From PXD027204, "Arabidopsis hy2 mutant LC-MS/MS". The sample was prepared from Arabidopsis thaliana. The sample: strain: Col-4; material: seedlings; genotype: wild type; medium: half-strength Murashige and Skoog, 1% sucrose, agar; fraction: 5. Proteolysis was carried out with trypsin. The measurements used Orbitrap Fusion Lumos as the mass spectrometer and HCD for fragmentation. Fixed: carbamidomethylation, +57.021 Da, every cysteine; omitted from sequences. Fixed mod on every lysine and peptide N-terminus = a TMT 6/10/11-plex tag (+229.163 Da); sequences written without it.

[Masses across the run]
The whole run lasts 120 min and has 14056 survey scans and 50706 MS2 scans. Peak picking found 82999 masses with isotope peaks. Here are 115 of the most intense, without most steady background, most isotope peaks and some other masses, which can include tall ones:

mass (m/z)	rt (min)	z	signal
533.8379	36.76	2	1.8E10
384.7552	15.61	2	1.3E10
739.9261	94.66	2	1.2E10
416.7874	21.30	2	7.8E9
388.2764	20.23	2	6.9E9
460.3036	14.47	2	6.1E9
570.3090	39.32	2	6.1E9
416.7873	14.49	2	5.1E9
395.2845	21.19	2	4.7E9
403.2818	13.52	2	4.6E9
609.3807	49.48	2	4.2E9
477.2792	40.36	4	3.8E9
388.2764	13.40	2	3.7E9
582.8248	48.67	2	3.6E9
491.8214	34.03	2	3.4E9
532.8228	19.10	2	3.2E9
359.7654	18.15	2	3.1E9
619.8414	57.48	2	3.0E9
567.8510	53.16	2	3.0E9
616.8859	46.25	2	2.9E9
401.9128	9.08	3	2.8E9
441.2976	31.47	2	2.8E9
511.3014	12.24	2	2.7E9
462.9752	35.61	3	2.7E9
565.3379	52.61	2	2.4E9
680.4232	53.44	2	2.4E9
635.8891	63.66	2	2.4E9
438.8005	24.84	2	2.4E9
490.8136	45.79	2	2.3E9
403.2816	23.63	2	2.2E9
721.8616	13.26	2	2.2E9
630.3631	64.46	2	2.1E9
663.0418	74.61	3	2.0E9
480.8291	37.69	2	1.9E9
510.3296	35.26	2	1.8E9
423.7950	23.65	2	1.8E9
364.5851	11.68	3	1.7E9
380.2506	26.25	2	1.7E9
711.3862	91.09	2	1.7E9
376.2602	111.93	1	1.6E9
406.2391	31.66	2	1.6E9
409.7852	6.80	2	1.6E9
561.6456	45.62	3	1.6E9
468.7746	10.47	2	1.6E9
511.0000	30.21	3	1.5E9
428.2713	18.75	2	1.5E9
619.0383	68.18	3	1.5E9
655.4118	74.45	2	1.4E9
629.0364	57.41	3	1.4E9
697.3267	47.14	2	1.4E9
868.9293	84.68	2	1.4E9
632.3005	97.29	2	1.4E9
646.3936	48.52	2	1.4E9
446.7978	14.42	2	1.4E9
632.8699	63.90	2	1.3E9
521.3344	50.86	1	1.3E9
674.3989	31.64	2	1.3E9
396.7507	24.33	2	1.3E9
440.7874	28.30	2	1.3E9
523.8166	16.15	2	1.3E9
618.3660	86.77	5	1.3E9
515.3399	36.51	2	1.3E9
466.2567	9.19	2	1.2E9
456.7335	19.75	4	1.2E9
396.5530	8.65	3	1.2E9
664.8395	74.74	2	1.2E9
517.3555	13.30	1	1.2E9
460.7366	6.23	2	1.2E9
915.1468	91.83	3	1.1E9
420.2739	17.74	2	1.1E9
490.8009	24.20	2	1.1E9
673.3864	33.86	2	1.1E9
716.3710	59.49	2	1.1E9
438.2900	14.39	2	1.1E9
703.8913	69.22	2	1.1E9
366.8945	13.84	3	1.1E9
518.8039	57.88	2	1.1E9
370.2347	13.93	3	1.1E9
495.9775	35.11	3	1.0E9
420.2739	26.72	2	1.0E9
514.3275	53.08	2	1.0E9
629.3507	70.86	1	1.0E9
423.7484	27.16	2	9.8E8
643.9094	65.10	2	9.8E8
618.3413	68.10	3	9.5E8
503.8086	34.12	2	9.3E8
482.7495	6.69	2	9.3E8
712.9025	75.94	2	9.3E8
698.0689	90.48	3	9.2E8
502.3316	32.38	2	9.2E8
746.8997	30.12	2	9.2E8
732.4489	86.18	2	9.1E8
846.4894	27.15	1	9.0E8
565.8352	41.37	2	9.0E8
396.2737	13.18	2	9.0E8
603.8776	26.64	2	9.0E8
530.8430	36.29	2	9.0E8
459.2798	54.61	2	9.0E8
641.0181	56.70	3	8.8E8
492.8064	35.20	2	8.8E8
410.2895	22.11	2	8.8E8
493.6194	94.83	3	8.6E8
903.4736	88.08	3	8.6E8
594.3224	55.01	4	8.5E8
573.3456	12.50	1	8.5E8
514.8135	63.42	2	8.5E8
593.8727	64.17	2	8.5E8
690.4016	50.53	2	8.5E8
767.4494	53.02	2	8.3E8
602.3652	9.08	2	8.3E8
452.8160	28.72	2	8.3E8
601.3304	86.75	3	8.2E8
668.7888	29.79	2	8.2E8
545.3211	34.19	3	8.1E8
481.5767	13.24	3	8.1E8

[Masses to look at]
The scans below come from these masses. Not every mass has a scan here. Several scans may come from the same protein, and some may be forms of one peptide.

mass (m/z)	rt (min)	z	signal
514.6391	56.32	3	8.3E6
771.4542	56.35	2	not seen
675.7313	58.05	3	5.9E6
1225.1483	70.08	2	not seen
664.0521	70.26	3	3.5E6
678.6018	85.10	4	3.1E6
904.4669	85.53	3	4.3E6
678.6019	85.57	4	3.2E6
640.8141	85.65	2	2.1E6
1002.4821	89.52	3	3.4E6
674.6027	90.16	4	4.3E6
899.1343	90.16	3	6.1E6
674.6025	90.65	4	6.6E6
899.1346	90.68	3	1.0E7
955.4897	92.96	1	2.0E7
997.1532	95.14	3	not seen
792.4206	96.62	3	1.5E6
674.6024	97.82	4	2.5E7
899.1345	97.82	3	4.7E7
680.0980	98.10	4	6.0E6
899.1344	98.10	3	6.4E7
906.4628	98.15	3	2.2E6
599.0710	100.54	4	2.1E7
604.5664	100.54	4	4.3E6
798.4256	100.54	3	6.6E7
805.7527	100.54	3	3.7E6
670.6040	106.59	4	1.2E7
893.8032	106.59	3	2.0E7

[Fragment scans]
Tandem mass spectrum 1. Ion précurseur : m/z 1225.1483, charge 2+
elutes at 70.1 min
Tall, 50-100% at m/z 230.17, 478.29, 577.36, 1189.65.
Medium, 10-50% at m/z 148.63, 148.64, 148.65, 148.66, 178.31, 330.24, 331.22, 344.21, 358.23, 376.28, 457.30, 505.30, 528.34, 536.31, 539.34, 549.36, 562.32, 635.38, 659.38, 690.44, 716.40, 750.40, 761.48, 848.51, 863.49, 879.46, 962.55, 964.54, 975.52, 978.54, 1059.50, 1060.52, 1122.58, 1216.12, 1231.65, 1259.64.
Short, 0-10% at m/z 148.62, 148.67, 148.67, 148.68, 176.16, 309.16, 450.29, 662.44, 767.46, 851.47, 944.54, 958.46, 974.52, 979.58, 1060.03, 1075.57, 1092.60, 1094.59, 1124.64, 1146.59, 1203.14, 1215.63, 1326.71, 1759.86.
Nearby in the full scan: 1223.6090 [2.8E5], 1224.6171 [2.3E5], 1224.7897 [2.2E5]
Leading candidate: TFVIASNCHPQTIDVCK selected as M+1
How sure: near certain
Protein: Glycine dehydrogenase (decarboxylating) 1, mitochondrial (GLDP1, Q94B78) (or a close relative)
Marked peaks:
230.17,tag ion
331.22,b1
376.28,y1
450.29,a2
478.29,b2
536.31,y2
549.36,a3
577.36,b3
635.38,y3
662.44,a4
690.44,b4
750.40,y4
761.48,b5
848.51,b6
863.49,y5
944.54,b7-H2O
962.55,b7
964.54,y6
1075.57,y7-NH3
1092.60,y7
1094.59,a8
1122.58,b8
1189.65,y8
1231.65,a9
1259.64,b9
1326.71,y9

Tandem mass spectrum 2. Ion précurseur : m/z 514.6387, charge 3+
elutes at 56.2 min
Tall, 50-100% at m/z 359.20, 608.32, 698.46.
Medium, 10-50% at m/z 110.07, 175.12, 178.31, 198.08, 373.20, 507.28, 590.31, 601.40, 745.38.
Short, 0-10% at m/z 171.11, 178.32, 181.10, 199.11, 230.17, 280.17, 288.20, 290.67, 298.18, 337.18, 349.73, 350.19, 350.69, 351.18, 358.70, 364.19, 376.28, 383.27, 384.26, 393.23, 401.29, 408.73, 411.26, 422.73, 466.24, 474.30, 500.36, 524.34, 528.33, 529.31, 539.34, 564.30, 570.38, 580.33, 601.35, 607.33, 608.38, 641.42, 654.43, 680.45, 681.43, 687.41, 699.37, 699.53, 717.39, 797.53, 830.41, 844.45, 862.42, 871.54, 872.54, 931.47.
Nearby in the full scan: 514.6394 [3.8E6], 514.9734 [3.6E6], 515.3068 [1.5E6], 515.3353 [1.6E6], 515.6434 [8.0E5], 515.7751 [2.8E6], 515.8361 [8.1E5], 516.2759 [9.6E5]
Leading candidate: YNTHVPTVILR
How sure: near certain
Protein: Glycine dehydrogenase (decarboxylating) 1, mitochondrial (GLDP1, Q94B78)
Marked peaks:
110.07,imm(H)
171.11,internal PT-CO
175.12,y1
181.10,internal PT-H2O
199.11,internal PT
230.17,tag ion
280.17,internal VPT-H2O
288.20,y2
298.18,internal VPT
349.73,y6^2+
364.19,b4-H2O^2+
373.20,b4^2+
384.26,y3-NH3
393.23,b1
401.29,y3
411.26,internal PTVI
422.73,b5^2+
500.36,y4
507.28,b2
524.34,internal PTVIL
580.33,a3
590.31,b3-H2O
601.40,y5
608.32,b3
680.45,y6-H2O
681.43,y6-NH3
698.46,y6
717.39,a4
745.38,b4
797.53,y7
844.45,b5

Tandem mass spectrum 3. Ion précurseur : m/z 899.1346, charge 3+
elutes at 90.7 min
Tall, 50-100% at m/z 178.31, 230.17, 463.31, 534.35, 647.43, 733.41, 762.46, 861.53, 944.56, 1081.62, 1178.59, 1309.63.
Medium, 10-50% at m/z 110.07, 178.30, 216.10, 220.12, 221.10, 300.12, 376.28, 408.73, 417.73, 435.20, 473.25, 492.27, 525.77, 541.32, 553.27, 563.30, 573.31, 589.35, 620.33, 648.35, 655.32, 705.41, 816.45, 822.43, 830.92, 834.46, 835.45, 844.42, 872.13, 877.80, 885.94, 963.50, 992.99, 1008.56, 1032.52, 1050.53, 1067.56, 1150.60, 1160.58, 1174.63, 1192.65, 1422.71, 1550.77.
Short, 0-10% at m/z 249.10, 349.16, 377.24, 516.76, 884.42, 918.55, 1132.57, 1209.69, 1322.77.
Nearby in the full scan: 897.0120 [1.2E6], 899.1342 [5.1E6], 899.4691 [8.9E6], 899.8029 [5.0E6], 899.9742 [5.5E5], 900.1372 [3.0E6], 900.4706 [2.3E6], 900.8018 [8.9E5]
Leading candidate: FDAGLTESQMIQHM[Oxidation]VDLASK
How sure: near certain
Protein: Glycine dehydrogenase (decarboxylating) 1, mitochondrial (GLDP1, Q94B78)
Marked peaks:
110.07,imm(H)
216.10,internal SQ
230.17,tag ion
376.28,y1
377.24,b1
463.31,y2
492.27,b2
534.35,y3
541.32,y8-CH4SO^2+
563.30,b3
573.31,y8^2+
620.33,b4
647.43,y4
705.41,a5
733.41,b5
762.46,y5
816.45,b6-H2O
834.46,b6
844.42,b13^2+
861.53,y6
877.80,precursor-CH4SO^3+
944.56,y7-CH4SO
963.50,b7
1008.56,y7
1032.52,b8-H2O
1050.53,b8
1081.62,y8-CH4SO
1150.60,a9
1178.59,b9
1309.63,b10
1322.77,y10-CH4SO
1422.71,b11
1550.77,b12

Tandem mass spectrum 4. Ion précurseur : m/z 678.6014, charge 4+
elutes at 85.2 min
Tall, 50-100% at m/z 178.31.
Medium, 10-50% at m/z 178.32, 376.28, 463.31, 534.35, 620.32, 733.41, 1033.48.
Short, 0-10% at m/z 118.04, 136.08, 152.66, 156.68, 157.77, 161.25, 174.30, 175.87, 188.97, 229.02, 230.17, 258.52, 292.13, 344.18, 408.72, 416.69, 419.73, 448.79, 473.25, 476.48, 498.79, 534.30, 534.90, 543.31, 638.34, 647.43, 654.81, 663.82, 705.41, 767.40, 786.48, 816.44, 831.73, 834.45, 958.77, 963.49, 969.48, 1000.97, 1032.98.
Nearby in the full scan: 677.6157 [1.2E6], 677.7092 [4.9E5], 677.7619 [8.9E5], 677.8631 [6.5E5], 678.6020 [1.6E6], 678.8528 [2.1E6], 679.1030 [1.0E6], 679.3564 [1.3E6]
Against scan 3, the neutral mass is about 15.99 Da heavier. Shared peaks include that scan's b4, b5, b6, b7, y1, y2, y3 and y4.
Leading candidate: FDAGLTESQM[Oxidation]IQHM[Oxidation]VDLASK
How sure: very likely
Protein: Glycine dehydrogenase (decarboxylating) 1, mitochondrial (GLDP1, Q94B78)
Marked peaks:
230.17,tag ion
344.18,internal LTE
376.28,y1
463.31,y2
534.35,y3
620.32,b4
647.43,y4
705.41,a5
733.41,b5
767.40,y11^2+
816.44,b6-H2O
834.45,b6
963.49,b7
1032.98,b16^2+
1033.48,b16^2+ M+1

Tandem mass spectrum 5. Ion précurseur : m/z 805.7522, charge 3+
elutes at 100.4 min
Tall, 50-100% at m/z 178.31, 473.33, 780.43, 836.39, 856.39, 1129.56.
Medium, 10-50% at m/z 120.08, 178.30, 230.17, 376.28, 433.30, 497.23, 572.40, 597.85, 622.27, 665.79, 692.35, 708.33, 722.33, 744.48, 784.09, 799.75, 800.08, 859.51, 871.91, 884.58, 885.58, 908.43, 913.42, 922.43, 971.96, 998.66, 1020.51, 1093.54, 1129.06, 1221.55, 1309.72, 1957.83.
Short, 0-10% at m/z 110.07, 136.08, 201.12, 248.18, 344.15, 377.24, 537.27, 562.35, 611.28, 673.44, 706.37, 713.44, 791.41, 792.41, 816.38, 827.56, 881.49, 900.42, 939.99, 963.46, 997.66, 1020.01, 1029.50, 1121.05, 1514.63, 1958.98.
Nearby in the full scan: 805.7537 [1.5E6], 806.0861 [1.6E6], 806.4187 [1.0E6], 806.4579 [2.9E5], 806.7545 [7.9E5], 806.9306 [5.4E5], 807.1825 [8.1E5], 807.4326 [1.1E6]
Leading candidate: no peptide assigned

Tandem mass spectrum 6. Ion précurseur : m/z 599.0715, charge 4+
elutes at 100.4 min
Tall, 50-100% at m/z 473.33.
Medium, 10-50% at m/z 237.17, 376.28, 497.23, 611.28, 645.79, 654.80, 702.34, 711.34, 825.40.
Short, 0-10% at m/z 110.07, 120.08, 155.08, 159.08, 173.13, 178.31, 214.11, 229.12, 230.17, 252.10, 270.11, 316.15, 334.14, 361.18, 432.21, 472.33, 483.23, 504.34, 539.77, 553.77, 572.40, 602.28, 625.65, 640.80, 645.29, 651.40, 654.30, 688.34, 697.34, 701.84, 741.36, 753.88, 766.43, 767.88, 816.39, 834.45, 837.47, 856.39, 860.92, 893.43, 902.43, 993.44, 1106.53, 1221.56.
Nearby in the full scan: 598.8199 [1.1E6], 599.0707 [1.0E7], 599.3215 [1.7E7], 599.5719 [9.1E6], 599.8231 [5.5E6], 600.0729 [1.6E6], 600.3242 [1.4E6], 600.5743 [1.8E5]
Leading candidate: FCGFDHIDSLIDATVPK
How sure: near certain
Protein: Glycine dehydrogenase (decarboxylating) 1, mitochondrial (GLDP1, Q94B78)
Marked peaks:
110.07,imm(H)
120.08,imm(F)
229.12,internal ID
230.17,tag ion
237.17,y2^2+
316.15,internal IDS
376.28,y1
473.33,y2
497.23,b6^2+
553.77,b7^2+
572.40,y3
602.28,b8-H2O^2+
611.28,b8^2+
645.79,b9-H2O^2+
654.80,b9^2+
702.34,b10-H2O^2+
711.34,b10^2+
741.36,b4
767.88,b11^2+
816.39,b12-H2O^2+
825.40,b12^2+
856.39,b5
860.92,b13^2+
902.43,b14-H2O^2+
993.44,b6
1106.53,b7
1221.56,b8

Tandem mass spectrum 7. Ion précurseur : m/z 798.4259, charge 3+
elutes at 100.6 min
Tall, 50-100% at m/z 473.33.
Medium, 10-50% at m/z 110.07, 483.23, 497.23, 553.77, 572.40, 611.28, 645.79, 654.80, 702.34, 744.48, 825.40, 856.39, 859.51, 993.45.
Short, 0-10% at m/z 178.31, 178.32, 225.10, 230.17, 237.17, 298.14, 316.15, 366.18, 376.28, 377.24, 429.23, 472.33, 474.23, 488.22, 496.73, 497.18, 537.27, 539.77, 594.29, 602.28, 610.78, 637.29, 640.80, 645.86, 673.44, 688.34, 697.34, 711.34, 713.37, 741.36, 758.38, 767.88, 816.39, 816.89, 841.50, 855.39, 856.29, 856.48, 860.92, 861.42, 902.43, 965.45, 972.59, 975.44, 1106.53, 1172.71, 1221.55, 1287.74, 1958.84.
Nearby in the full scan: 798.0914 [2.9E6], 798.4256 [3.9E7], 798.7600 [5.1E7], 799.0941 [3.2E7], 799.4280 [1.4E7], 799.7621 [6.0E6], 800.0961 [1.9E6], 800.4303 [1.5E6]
Same neutral mass as scan 6, in a different charge state and at about the same time. Recurring here: that scan's b10^2+, b11^2+, b12^2+, b13^2+, y1, y2, y2^2+ and y3.
Leading candidate: FCGFDHIDSLIDATVPK
How sure: near certain
Protein: Glycine dehydrogenase (decarboxylating) 1, mitochondrial (GLDP1, Q94B78)
Marked peaks:
110.07,imm(H)
230.17,tag ion
237.17,y2^2+
298.14,internal IDS-H2O
316.15,internal IDS
366.18,internal DHI
376.28,y1
377.24,b1
429.23,internal IDSL
473.33,y2
488.22,b6-H2O^2+
497.23,b6^2+
537.27,b2
553.77,b7^2+
572.40,y3
594.29,b3
602.28,b8-H2O^2+
611.28,b8^2+
645.79,b9-H2O^2+
654.80,b9^2+
673.44,y4
702.34,b10-H2O^2+
711.34,b10^2+
713.37,a4
741.36,b4
744.48,y5
767.88,b11^2+
816.39,b12-H2O^2+
816.89,b12-H2O^2+ M+1
825.40,b12^2+
841.50,y6-H2O
856.39,b5
859.51,y6
860.92,b13^2+
861.42,b13^2+ M+1
902.43,b14-H2O^2+
965.45,a6
972.59,y7
975.44,b6-H2O
993.45,b6
1106.53,b7
1172.71,y9
1221.55,b8
1287.74,y10

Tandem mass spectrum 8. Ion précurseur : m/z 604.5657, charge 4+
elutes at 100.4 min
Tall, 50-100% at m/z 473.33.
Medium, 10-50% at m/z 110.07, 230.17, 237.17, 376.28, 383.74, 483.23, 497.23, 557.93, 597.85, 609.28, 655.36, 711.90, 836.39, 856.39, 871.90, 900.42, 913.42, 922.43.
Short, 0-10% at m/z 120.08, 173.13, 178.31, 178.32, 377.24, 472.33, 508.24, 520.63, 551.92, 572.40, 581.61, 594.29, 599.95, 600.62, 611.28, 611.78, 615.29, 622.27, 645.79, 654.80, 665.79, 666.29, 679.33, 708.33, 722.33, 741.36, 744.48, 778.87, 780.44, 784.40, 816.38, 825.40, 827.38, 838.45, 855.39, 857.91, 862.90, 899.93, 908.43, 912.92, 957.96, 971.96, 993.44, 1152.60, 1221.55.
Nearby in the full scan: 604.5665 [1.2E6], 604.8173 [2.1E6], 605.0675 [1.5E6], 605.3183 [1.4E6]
Leading candidate: none found

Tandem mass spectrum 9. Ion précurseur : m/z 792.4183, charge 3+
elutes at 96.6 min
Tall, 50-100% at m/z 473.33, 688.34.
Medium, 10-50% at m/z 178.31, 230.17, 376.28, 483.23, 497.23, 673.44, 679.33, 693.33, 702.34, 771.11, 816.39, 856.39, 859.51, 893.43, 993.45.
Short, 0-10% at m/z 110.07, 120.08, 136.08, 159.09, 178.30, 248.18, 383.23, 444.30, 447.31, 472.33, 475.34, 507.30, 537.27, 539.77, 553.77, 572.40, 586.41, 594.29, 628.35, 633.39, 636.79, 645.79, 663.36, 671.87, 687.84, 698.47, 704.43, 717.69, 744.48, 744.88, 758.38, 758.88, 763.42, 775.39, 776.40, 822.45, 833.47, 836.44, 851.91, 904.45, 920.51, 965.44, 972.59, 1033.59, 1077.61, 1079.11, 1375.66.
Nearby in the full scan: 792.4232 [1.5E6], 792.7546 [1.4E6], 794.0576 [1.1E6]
Against scan 7, this peptide measures about 18.02 Da lighter. The peaks in common include that scan's b7^2+, y1, y2, y3, y4, y5, y6 and y7. Moved by the same mass, divided by the ion's charge: scan 7's b9^2+ to 645.79, b10^2+ to 702.34, b11^2+ to 758.88, b12^2+ to 816.39, b13^2+ to 851.91.
Leading candidate: FCGFDHID[Dehydrated]SLIDATVPK
How sure: toss-up
Competing matches: FCGFDHIDS[Dehydrated]LIDATVPK - long shot
Localization is not certain.
Protein: Glycine dehydrogenase (decarboxylating) 1, mitochondrial (GLDP1, Q94B78)
Marked peaks, taking the likeliest candidate:
110.07,imm(H)
120.08,imm(F)
230.17,tag ion
376.28,y1
473.33,y2
497.23,b6^2+
537.27,b2
553.77,b7^2+
572.40,y3
594.29,b3
636.79,b9-H2O^2+
645.79,b9^2+
673.44,y4
693.33,b10-H2O^2+
702.34,b10^2+
744.48,y5
758.88,b11^2+
816.39,b12^2+
851.91,b13^2+
856.39,b5
859.51,y6
893.43,b14-H2O^2+
972.59,y7
993.45,b6

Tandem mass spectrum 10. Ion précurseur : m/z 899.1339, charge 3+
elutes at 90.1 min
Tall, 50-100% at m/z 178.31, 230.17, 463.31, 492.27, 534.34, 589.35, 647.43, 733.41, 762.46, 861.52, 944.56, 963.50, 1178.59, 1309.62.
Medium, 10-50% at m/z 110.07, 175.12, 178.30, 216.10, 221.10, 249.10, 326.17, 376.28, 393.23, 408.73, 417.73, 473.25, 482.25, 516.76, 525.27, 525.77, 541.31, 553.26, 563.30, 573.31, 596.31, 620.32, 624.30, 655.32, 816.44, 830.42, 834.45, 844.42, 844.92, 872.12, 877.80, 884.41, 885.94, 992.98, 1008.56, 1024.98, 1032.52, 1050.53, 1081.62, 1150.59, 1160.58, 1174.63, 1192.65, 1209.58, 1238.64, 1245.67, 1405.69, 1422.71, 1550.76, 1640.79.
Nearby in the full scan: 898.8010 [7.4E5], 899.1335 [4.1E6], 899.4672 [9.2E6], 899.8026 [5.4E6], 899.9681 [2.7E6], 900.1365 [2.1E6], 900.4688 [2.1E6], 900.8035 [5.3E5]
The same precursor as scan 3. The peaks in common include scan 3's y1, y2, y3, y4, y5, y6, y7 and y8^2+.
Leading candidate: FDAGLTESQMIQHM[Oxidation]VDLASK
How sure: near certain
Protein: Glycine dehydrogenase (decarboxylating) 1, mitochondrial (GLDP1, Q94B78)
Marked peaks:
110.07,imm(H)
216.10,internal SQ
230.17,tag ion
376.28,y1
463.31,y2
492.27,b2
534.34,y3
541.31,y8-CH4SO^2+
563.30,b3
573.31,y8^2+
620.32,b4
647.43,y4
733.41,b5
762.46,y5
816.44,b6-H2O
834.45,b6
844.42,b13^2+
844.92,b13^2+ M+1
861.52,y6
877.80,precursor-CH4SO^3+
944.56,y7-CH4SO
963.50,b7
1008.56,y7
1024.98,b16^2+
1032.52,b8-H2O
1050.53,b8
1081.62,y8-CH4SO
1150.59,a9
1178.59,b9
1309.62,b10
1405.69,b11-NH3
1422.71,b11
1550.76,b12
Likely co-fragmented peptide: YCAPYPIDMAIVR, charge 2, m/z 899.47; its peaks: y1 175.12, b2 553.26, y5 589.35, b3 624.30, b5 884.41, y10 1174.63, b8 1209.58, y11 1245.67

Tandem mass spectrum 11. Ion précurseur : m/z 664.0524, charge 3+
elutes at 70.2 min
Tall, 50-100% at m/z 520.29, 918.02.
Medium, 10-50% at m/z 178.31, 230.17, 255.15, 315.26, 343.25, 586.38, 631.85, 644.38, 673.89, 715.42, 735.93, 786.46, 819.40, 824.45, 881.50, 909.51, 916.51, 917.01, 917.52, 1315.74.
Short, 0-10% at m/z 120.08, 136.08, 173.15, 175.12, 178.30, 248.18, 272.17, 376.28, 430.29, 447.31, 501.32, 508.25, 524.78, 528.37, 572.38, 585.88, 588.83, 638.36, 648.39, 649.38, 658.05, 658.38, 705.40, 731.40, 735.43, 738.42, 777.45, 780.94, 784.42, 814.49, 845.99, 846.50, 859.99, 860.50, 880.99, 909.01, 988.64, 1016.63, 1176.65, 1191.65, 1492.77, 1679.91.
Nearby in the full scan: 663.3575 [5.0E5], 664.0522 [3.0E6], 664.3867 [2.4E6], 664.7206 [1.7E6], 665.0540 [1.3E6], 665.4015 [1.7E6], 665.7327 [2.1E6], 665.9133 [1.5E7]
Leading candidate: ISVDAVKPSDTFPR
How sure: near certain
Protein: Glycine dehydrogenase (decarboxylating) 1, mitochondrial (GLDP1, Q94B78)
Marked peaks:
120.08,imm(F)
175.12,y1
230.17,tag ion
255.15,y2-NH3
272.17,y2
315.26,a1
343.25,b1
430.29,b2
520.29,y4
528.37,internal AVK
586.38,b7^2+
588.83,y8^2+
638.36,y9^2+
644.38,b4
658.05,precursor-H2O^3+
658.38,precursor-NH3^3+
673.89,y10^2+
715.42,b5
731.40,y11^2+
735.93,b10^2+
777.45,b11-H2O^2+
780.94,y12^2+
786.46,b11^2+
814.49,b6
819.40,y7
824.45,y13^2+
859.99,b12^2+
860.50,b12^2+ M+1
1176.65,y8

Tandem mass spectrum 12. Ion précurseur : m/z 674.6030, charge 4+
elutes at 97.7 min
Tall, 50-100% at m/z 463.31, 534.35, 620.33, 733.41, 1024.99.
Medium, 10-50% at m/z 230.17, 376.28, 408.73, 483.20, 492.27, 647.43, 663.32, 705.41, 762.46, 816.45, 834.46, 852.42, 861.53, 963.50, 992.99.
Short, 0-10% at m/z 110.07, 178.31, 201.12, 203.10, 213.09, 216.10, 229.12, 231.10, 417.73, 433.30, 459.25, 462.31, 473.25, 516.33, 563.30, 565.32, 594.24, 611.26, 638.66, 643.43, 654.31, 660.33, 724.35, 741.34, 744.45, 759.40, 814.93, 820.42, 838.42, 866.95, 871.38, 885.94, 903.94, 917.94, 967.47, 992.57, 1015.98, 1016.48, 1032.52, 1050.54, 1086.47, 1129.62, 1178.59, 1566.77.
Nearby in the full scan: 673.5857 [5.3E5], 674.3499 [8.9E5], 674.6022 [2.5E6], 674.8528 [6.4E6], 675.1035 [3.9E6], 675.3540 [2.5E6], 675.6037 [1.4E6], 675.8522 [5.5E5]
Same neutral mass as scan 3, at another charge, but 7 min later. A modification may sit on another residue here, which would move the fragments between the two sites. The peaks in common include that scan's b8, b9, y1, y2, y3, y4, y5 and y6.
Leading candidate: FDAGLTESQM[Oxidation]IQHMVDLASK
How sure: near certain
Protein: Glycine dehydrogenase (decarboxylating) 1, mitochondrial (GLDP1, Q94B78)
Marked peaks:
110.07,imm(H)
201.12,internal DL-CO
203.10,internal TE-CO
213.09,internal TE-H2O
216.10,internal SQ
229.12,internal DL
230.17,tag ion
231.10,internal TE
376.28,y1
463.31,y2
483.20,internal HMVD
492.27,b2
516.33,y3-H2O
534.35,y3
563.30,b3
565.32,y8^2+
620.33,b4
647.43,y4
705.41,a5
733.41,b5
744.45,y5-H2O
759.40,y11^2+
762.46,y5
814.93,y12-NH3^2+
816.45,b6-H2O
834.46,b6
852.42,b13^2+
861.53,y6
866.95,y13^2+
917.94,b14^2+
963.50,b7
967.47,b15^2+
992.57,y7
1015.98,b16-H2O^2+
1016.48,b16-NH3^2+
1024.99,b16^2+
1032.52,b8-H2O
1050.54,b8
1129.62,y8
1178.59,b9
1566.77,b12

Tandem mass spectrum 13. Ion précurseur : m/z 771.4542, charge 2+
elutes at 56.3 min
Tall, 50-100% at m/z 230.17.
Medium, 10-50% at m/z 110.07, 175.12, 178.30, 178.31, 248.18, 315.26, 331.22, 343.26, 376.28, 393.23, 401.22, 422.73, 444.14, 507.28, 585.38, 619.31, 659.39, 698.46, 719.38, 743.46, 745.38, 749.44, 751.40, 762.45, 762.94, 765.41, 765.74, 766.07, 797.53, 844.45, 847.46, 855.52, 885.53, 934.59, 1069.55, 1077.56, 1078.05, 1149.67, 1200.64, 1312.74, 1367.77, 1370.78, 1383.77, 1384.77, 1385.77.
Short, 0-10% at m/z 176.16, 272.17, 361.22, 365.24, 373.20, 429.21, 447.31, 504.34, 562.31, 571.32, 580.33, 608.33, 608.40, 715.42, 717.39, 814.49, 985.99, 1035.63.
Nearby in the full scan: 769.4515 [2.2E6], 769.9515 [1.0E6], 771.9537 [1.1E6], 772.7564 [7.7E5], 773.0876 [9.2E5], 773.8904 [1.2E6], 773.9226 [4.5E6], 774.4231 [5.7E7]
The same neutral mass as scan 2, in a different charge state and at about the same time. The peaks in common include scan 2's b2, b3, b4, b5, b5^2+, y1, y6 and y7.
Leading candidate: YNTHVPTVILR
How sure: near certain
Protein: Glycine dehydrogenase (decarboxylating) 1, mitochondrial (GLDP1, Q94B78)
Marked peaks:
110.07,imm(H)
175.12,y1
230.17,tag ion
365.24,a1
393.23,b1
422.73,b5^2+
507.28,b2
562.31,b8-H2O^2+
571.32,b8^2+
580.33,a3
608.33,b3
698.46,y6
717.39,a4
745.38,b4
762.45,precursor-H2O^2+
762.94,precursor-NH3^2+
797.53,y7
844.45,b5
934.59,y8
1035.63,y9
1149.67,y10

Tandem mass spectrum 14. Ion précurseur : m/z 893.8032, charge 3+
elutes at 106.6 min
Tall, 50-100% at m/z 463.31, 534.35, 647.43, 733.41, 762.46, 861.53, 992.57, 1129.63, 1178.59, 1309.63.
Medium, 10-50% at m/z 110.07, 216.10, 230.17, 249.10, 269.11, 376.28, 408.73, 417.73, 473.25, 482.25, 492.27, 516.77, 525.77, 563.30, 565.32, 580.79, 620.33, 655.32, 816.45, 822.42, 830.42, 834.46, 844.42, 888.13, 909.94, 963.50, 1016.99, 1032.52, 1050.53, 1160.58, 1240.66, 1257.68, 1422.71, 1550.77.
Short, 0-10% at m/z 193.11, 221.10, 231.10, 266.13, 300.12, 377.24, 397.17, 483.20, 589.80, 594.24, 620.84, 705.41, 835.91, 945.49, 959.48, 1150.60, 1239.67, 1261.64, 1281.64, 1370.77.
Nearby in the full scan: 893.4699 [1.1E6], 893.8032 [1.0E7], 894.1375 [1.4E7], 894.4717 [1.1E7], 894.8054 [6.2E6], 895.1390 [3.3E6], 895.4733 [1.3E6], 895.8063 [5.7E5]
Relative to scan 10, this peptide measures about 15.99 Da lighter. The peaks in common include that scan's b12, b13^2+, y1, y2, y3, y4, y5 and y6. Shifted by that mass, divided by the ion's charge: scan 10's b16^2+ to 1016.99, y7 to 992.57, y8^2+ to 565.32.
Leading candidate: FDAGLTESQMIQHMVDLASK
How sure: near certain
Protein: Glycine dehydrogenase (decarboxylating) 1, mitochondrial (GLDP1, Q94B78)
Marked peaks:
110.07,imm(H)
216.10,internal SQ
230.17,tag ion
231.10,internal TE
266.13,internal QH
269.11,internal HM
376.28,y1
377.24,b1
397.17,internal QHM
463.31,y2
483.20,internal HMVD
492.27,b2
534.35,y3
563.30,b3
565.32,y8^2+
620.33,b4
647.43,y4
705.41,a5
733.41,b5
762.46,y5
816.45,b6-H2O
834.46,b6
835.91,b13-NH3^2+
844.42,b13^2+
861.53,y6
888.13,precursor-NH3^3+
909.94,b14^2+
945.49,b7-H2O
959.48,b15^2+
963.50,b7
992.57,y7
1016.99,b16^2+
1032.52,b8-H2O
1050.53,b8
1129.63,y8
1150.60,a9
1160.58,b9-H2O
1178.59,b9
1239.67,y9-H2O
1240.66,y9-NH3
1257.68,y9
1281.64,a10
1309.63,b10
1370.77,y10
1422.71,b11
1550.77,b12

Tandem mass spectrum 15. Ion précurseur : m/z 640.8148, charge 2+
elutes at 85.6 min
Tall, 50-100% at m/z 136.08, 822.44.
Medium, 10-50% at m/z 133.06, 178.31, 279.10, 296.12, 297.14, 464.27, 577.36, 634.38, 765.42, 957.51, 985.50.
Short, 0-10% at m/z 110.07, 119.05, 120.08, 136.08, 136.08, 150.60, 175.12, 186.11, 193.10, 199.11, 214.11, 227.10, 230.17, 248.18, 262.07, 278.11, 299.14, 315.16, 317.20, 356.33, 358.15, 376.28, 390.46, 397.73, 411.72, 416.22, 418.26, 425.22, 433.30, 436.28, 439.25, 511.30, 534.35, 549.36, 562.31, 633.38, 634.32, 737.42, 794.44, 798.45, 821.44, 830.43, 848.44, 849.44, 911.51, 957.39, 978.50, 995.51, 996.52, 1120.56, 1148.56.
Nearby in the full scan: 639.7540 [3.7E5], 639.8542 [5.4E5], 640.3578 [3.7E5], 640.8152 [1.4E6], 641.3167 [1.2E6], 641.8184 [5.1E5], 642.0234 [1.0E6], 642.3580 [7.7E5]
Leading candidate: SFIGMGYYN
How sure: near certain
Protein: Glycine dehydrogenase (decarboxylating) 1, mitochondrial (GLDP1, Q94B78) (or a close relative)
Marked peaks:
120.08,imm(F)
133.06,y1
136.08,imm(Y)
230.17,tag ion
278.11,y2-H2O
279.10,y2-NH3
296.12,y2
317.20,b1
436.28,a2
464.27,b2
549.36,a3
577.36,b3
634.38,b4
737.42,a5
765.42,b5
794.44,a6
822.44,b6
957.51,a7
985.50,b7
1120.56,a8
1148.56,b8

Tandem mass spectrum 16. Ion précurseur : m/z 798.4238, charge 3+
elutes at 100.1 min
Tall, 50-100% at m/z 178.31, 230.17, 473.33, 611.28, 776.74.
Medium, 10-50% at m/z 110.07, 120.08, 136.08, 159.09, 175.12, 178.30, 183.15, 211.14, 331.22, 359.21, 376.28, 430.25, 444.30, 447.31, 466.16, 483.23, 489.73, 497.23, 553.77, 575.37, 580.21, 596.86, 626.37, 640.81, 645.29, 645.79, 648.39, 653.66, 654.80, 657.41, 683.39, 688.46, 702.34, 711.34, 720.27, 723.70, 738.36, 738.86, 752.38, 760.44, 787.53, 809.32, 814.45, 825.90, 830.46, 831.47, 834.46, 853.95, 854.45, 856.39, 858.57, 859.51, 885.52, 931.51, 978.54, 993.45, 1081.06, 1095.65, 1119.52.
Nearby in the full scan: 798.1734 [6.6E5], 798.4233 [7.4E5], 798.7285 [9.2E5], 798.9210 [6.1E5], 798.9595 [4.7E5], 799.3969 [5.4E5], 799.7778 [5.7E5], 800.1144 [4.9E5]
The same precursor as scan 7. Shared peaks include that scan's b6^2+, b7^2+, b8^2+, b9^2+, b10^2+, y1, y2 and y6.
Leading candidate: FCGFDHIDSLIDATVPK
How sure: near certain
Protein: Glycine dehydrogenase (decarboxylating) 1, mitochondrial (GLDP1, Q94B78)
Marked peaks:
110.07,imm(H)
120.08,imm(F)
230.17,tag ion
376.28,y1
473.33,y2
497.23,b6^2+
553.77,b7^2+
611.28,b8^2+
645.79,b9-H2O^2+
654.80,b9^2+
702.34,b10-H2O^2+
711.34,b10^2+
760.44,y12-H2O^2+
856.39,b5
859.51,y6
993.45,b6

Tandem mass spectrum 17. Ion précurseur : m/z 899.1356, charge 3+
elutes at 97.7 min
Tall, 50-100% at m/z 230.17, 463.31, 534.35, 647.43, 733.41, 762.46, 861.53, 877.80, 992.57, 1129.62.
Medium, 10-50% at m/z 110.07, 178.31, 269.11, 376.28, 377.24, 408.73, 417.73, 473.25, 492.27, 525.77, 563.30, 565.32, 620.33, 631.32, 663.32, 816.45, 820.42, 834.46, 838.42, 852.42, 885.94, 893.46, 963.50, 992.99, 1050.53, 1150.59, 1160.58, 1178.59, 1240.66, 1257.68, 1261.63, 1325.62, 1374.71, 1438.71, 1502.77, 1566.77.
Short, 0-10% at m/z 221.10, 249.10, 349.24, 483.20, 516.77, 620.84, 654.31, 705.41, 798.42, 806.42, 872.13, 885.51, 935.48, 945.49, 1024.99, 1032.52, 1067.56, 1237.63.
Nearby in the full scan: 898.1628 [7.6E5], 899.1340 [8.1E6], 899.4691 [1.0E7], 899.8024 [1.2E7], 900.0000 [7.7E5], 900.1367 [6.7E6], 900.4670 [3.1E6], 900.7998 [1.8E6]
Same neutral mass as scan 12, at another charge and at about the same time. Shared peaks include scan 12's y2, y3, y4, y5, y6, y7, y8 and y8^2+.
Leading candidate: FDAGLTESQM[Oxidation]IQHMVDLASK
How sure: near certain
Protein: Glycine dehydrogenase (decarboxylating) 1, mitochondrial (GLDP1, Q94B78)
Marked peaks:
110.07,imm(H)
230.17,tag ion
269.11,internal HM
349.24,a1
376.28,y1
377.24,b1
463.31,y2
483.20,internal HMVD
492.27,b2
534.35,y3
563.30,b3
565.32,y8^2+
620.33,b4
620.84,y9-NH3^2+
647.43,y4
705.41,a5
733.41,b5
762.46,y5
816.45,b6-H2O
834.46,b6
852.42,b13^2+
861.53,y6
877.80,precursor-CH4SO^3+
893.46,precursor-NH3^3+
945.49,b7-H2O
963.50,b7
992.57,y7
1024.99,b16^2+
1032.52,b8-H2O
1050.53,b8
1129.62,y8
1150.59,a9
1178.59,b9
1240.66,y9-NH3
1257.68,y9
1261.63,b10-CH4SO
1325.62,b10
1374.71,b11-CH4SO
1438.71,b11
1502.77,b12-CH4SO
1566.77,b12

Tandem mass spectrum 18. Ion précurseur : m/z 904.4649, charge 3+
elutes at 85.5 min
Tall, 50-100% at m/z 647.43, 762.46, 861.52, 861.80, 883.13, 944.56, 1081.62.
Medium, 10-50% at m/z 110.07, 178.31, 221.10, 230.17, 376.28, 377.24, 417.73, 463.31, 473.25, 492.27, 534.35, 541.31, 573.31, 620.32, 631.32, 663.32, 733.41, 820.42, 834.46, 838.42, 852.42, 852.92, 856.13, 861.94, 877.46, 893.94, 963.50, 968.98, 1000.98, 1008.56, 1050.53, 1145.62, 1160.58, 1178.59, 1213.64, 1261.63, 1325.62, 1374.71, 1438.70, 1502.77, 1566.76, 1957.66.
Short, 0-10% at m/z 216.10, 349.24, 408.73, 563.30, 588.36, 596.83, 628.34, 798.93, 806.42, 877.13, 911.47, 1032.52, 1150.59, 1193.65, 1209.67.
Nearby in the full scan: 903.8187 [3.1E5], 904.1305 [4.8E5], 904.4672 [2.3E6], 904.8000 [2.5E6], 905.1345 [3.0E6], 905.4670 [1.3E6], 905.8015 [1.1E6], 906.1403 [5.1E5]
The same neutral mass as scan 4, in a different charge state and at about the same time. Shared peaks include scan 4's b4, b5, b6, b7, y1, y2, y3 and y4.
Leading candidate: FDAGLTESQM[Oxidation]IQHM[Oxidation]VDLASK
How sure: near certain
Protein: Glycine dehydrogenase (decarboxylating) 1, mitochondrial (GLDP1, Q94B78)
Marked peaks:
110.07,imm(H)
216.10,internal SQ
230.17,tag ion
349.24,a1
376.28,y1
377.24,b1
463.31,y2
492.27,b2
534.35,y3
541.31,y8-CH4SO^2+
563.30,b3
573.31,y8^2+
620.32,b4
628.34,y9-H2O^2+
647.43,y4
733.41,b5
762.46,y5
834.46,b6
852.42,b13^2+
852.92,b13^2+ M+1
861.52,y6
883.13,precursor-CH4SO^3+
944.56,y7-CH4SO
963.50,b7
1008.56,y7
1032.52,b8-H2O
1050.53,b8
1081.62,y8-CH4SO
1145.62,y8
1160.58,b9-H2O
1178.59,b9
1261.63,b10-CH4SO
1325.62,b10
1374.71,b11-CH4SO
1438.70,b11
1502.77,b12-CH4SO
1566.76,b12

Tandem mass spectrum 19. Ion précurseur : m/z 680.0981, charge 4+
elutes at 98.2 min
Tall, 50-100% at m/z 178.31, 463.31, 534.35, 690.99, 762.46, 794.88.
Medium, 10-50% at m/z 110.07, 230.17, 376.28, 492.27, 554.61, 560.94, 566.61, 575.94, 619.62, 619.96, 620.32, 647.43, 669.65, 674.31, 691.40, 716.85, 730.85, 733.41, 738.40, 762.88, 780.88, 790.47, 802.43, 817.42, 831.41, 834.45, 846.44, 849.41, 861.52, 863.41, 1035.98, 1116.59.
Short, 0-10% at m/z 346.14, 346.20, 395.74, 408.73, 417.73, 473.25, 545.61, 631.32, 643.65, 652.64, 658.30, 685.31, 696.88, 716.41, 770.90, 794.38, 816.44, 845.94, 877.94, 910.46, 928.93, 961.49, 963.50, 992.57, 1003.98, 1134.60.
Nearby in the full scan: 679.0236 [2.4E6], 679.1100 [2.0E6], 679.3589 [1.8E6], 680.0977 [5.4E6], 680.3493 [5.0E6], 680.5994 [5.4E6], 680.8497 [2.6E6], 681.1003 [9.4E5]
Leading candidate: not identified

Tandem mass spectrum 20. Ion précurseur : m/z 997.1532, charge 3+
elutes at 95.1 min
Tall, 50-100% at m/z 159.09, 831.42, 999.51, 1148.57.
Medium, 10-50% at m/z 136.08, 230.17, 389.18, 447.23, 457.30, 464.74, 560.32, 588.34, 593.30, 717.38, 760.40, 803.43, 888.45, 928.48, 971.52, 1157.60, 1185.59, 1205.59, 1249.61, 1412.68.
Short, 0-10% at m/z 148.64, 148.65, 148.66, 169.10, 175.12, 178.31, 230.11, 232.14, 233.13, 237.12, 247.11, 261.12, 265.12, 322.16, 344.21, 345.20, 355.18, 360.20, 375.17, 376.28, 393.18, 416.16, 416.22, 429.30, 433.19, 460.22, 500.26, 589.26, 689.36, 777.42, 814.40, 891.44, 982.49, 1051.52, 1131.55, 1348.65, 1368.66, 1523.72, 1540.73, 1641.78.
Leading candidate: NIMENPAWYTQYTPYQAEISQGR
How sure: near certain
Protein: Glycine dehydrogenase (decarboxylating) 1, mitochondrial (GLDP1, Q94B78) (or a close relative)
Marked peaks:
136.08,imm(Y)
159.09,imm(W)
169.10,internal PA
175.12,y1
230.11,internal TQ
230.17,tag ion
232.14,y2
233.13,internal PY-CO
237.12,internal YT-CO
247.11,internal YT-H2O
261.12,internal PY
265.12,internal YT
344.21,b1
355.18,internal PAW
360.20,y3
375.17,internal YTQ-H2O
389.18,internal PYQ
393.18,internal YTQ
429.30,a2
447.23,y4
457.30,b2
460.22,internal PYQA
560.32,y5
588.34,b3
589.26,internal PYQAE
689.36,y6
717.38,b4
760.40,y7
803.43,a5
814.40,b5-NH3
831.42,b5
888.45,y8
928.48,b6
971.52,a7
982.49,b7-NH3
999.51,b7
1051.52,y9
1131.55,y10-NH3
1148.57,y10
1157.60,a8
1185.59,b8
1249.61,y11
1348.65,b9
1412.68,y12
1523.72,y13-NH3
1540.73,y13
1641.78,y14

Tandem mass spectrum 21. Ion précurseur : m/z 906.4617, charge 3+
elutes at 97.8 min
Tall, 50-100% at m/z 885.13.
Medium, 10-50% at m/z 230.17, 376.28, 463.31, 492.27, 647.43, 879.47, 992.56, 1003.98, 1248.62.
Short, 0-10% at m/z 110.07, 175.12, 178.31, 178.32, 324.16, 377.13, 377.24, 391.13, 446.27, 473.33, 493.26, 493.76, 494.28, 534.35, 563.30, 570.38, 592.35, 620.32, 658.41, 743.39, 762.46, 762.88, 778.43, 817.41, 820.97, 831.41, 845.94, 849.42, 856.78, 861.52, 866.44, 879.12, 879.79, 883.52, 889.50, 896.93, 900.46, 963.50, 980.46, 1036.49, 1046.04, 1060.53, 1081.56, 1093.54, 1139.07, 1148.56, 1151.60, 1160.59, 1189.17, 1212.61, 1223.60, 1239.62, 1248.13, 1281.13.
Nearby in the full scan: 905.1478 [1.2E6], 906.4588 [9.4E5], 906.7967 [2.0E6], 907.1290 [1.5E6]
Leading candidate: no peptide assigned

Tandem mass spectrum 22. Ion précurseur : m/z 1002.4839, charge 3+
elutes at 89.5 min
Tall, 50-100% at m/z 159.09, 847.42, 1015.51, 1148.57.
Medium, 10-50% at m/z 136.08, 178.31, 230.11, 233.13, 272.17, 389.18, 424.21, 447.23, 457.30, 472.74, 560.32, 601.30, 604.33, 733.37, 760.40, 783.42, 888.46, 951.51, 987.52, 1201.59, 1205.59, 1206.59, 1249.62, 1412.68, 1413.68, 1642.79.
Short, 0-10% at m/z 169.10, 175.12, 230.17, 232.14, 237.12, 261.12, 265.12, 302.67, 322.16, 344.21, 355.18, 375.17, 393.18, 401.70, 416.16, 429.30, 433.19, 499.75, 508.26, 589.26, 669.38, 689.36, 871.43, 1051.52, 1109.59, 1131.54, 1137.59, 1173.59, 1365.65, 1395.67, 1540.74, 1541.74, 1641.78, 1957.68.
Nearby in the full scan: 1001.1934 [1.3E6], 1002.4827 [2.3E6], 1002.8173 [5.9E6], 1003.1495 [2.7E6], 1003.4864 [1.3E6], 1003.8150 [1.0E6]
Relative to scan 20, the neutral mass is about 15.99 Da heavier. The peaks in common include that scan's y7, y8, y9, y10, y11, y12, y13 and y14. Shifted by that mass: that scan's b3 to 604.33, b4 to 733.37, b5 to 847.42, b7 to 1015.51, b8 to 1201.59.
Leading candidate: NIM[Oxidation]ENPAWYTQYTPYQAEISQGR
How sure: near certain
Protein: Glycine dehydrogenase (decarboxylating) 1, mitochondrial (GLDP1, Q94B78) (or a close relative)
Marked peaks:
136.08,imm(Y)
159.09,imm(W)
169.10,internal PA
175.12,y1
230.11,internal TQ
230.17,tag ion
232.14,y2
233.13,internal PY-CO
237.12,internal YT-CO
261.12,internal PY
265.12,internal YT
344.21,b1
355.18,internal PAW
375.17,internal YTQ-H2O
389.18,internal PYQ
393.18,internal YTQ
429.30,a2
447.23,y4
457.30,b2
560.32,y5
589.26,internal PYQAE
604.33,b3
669.38,b4-CH4SO
689.36,y6
733.37,b4
760.40,y7
783.42,b5-CH4SO
847.42,b5
871.43,y8-NH3
888.46,y8
951.51,b7-CH4SO
987.52,a7
1015.51,b7
1051.52,y9
1131.54,y10-NH3
1137.59,b8-CH4SO
1148.57,y10
1173.59,a8
1201.59,b8
1249.62,y11
1395.67,y12-NH3
1412.68,y12
1413.68,y12 M+1
1540.74,y13
1541.74,y13 M+1
1641.78,y14
1642.79,y14 M+1

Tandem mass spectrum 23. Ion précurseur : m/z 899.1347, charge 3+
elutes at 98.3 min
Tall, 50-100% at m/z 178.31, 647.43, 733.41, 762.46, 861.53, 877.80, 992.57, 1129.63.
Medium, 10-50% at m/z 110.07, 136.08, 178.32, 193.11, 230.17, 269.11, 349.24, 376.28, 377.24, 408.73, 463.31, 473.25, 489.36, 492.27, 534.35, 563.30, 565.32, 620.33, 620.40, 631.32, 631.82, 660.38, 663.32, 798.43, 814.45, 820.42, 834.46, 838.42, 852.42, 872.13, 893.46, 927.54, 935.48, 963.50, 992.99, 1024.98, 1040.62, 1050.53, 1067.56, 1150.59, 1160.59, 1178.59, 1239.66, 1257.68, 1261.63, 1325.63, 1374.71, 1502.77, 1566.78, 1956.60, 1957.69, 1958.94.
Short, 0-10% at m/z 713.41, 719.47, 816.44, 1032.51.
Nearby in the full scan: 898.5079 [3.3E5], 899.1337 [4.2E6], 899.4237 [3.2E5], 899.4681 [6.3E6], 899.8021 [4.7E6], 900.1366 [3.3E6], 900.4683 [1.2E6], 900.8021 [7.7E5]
Same precursor as scan 3, but 8 min later. A modification may sit on another residue here, which would move the fragments between the two sites. The peaks in common include that scan's b8, b9, y1, y2, y3, y4, y5 and y6.
Leading candidate: FDAGLTESQM[Oxidation]IQHMVDLASK
How sure: near certain
Protein: Glycine dehydrogenase (decarboxylating) 1, mitochondrial (GLDP1, Q94B78)
Marked peaks:
110.07,imm(H)
230.17,tag ion
269.11,internal HM
349.24,a1
376.28,y1
377.24,b1
463.31,y2
492.27,b2
534.35,y3
563.30,b3
565.32,y8^2+
620.33,b4
647.43,y4
733.41,b5
762.46,y5
816.44,b6-H2O
834.46,b6
852.42,b13^2+
861.53,y6
877.80,precursor-CH4SO^3+
893.46,precursor-NH3^3+
963.50,b7
992.57,y7
1024.98,b16^2+
1050.53,b8
1129.63,y8
1150.59,a9
1160.59,b9-H2O
1178.59,b9
1257.68,y9
1261.63,b10-CH4SO
1325.63,b10
1374.71,b11-CH4SO
1502.77,b12-CH4SO
1566.78,b12

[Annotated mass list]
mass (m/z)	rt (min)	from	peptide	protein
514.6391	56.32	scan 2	YNTHVPTVILR	GLDP1
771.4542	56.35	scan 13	YNTHVPTVILR	GLDP1
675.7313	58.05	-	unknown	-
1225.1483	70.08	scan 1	TFVIASNCHPQTIDVCK selected as M+1	GLDP1 (or a close relative)
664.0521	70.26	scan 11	ISVDAVKPSDTFPR	GLDP1
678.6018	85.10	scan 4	FDAGLTESQM[Oxidation]IQHM[Oxidation]VDLASK	GLDP1
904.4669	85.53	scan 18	FDAGLTESQM[Oxidation]IQHM[Oxidation]VDLASK	GLDP1
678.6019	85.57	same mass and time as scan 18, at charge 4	FDAGLTESQM[Oxidation]IQHM[Oxidation]VDLASK	GLDP1
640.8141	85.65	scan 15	SFIGMGYYN	GLDP1 (or a close relative)
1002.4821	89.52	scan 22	NIM[Oxidation]ENPAWYTQYTPYQAEISQGR	GLDP1 (or a close relative)
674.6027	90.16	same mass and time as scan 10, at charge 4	FDAGLTESQMIQHM[Oxidation]VDLASK	GLDP1
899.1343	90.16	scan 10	FDAGLTESQMIQHM[Oxidation]VDLASK	GLDP1
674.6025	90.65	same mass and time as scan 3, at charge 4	FDAGLTESQMIQHM[Oxidation]VDLASK	GLDP1
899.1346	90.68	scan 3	FDAGLTESQMIQHM[Oxidation]VDLASK	GLDP1
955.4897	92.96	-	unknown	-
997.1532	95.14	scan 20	NIMENPAWYTQYTPYQAEISQGR	GLDP1 (or a close relative)
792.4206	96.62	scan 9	FCGFDHID[Dehydrated]SLIDATVPK (site uncertain)	GLDP1
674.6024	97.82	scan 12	FDAGLTESQM[Oxidation]IQHMVDLASK	GLDP1
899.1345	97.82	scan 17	FDAGLTESQM[Oxidation]IQHMVDLASK	GLDP1
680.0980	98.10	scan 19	unknown	-
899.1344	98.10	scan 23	FDAGLTESQM[Oxidation]IQHMVDLASK	GLDP1
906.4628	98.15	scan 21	unknown	-
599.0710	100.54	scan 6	FCGFDHIDSLIDATVPK	GLDP1
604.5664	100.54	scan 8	unknown	-
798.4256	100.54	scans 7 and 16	FCGFDHIDSLIDATVPK	GLDP1
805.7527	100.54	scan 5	unknown	-
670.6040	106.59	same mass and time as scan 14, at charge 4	FDAGLTESQMIQHMVDLASK	GLDP1
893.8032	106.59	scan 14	FDAGLTESQMIQHMVDLASK	GLDP1

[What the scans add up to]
- Scans 1, 2, 3, 4, 6, 7, 9, 10, 11, 12, 13, 14, 15, 16, 17, 18, 20, 22 and 23: 7 peptides of Glycine dehydrogenase (decarboxylating) 1, mitochondrial (GLDP1, Q94B78). These scans cover residues 68-81, 97-113, 125-144, 150-190 and 238-254 of its 1037 residues. 3 of the peptides could also come from a close relative.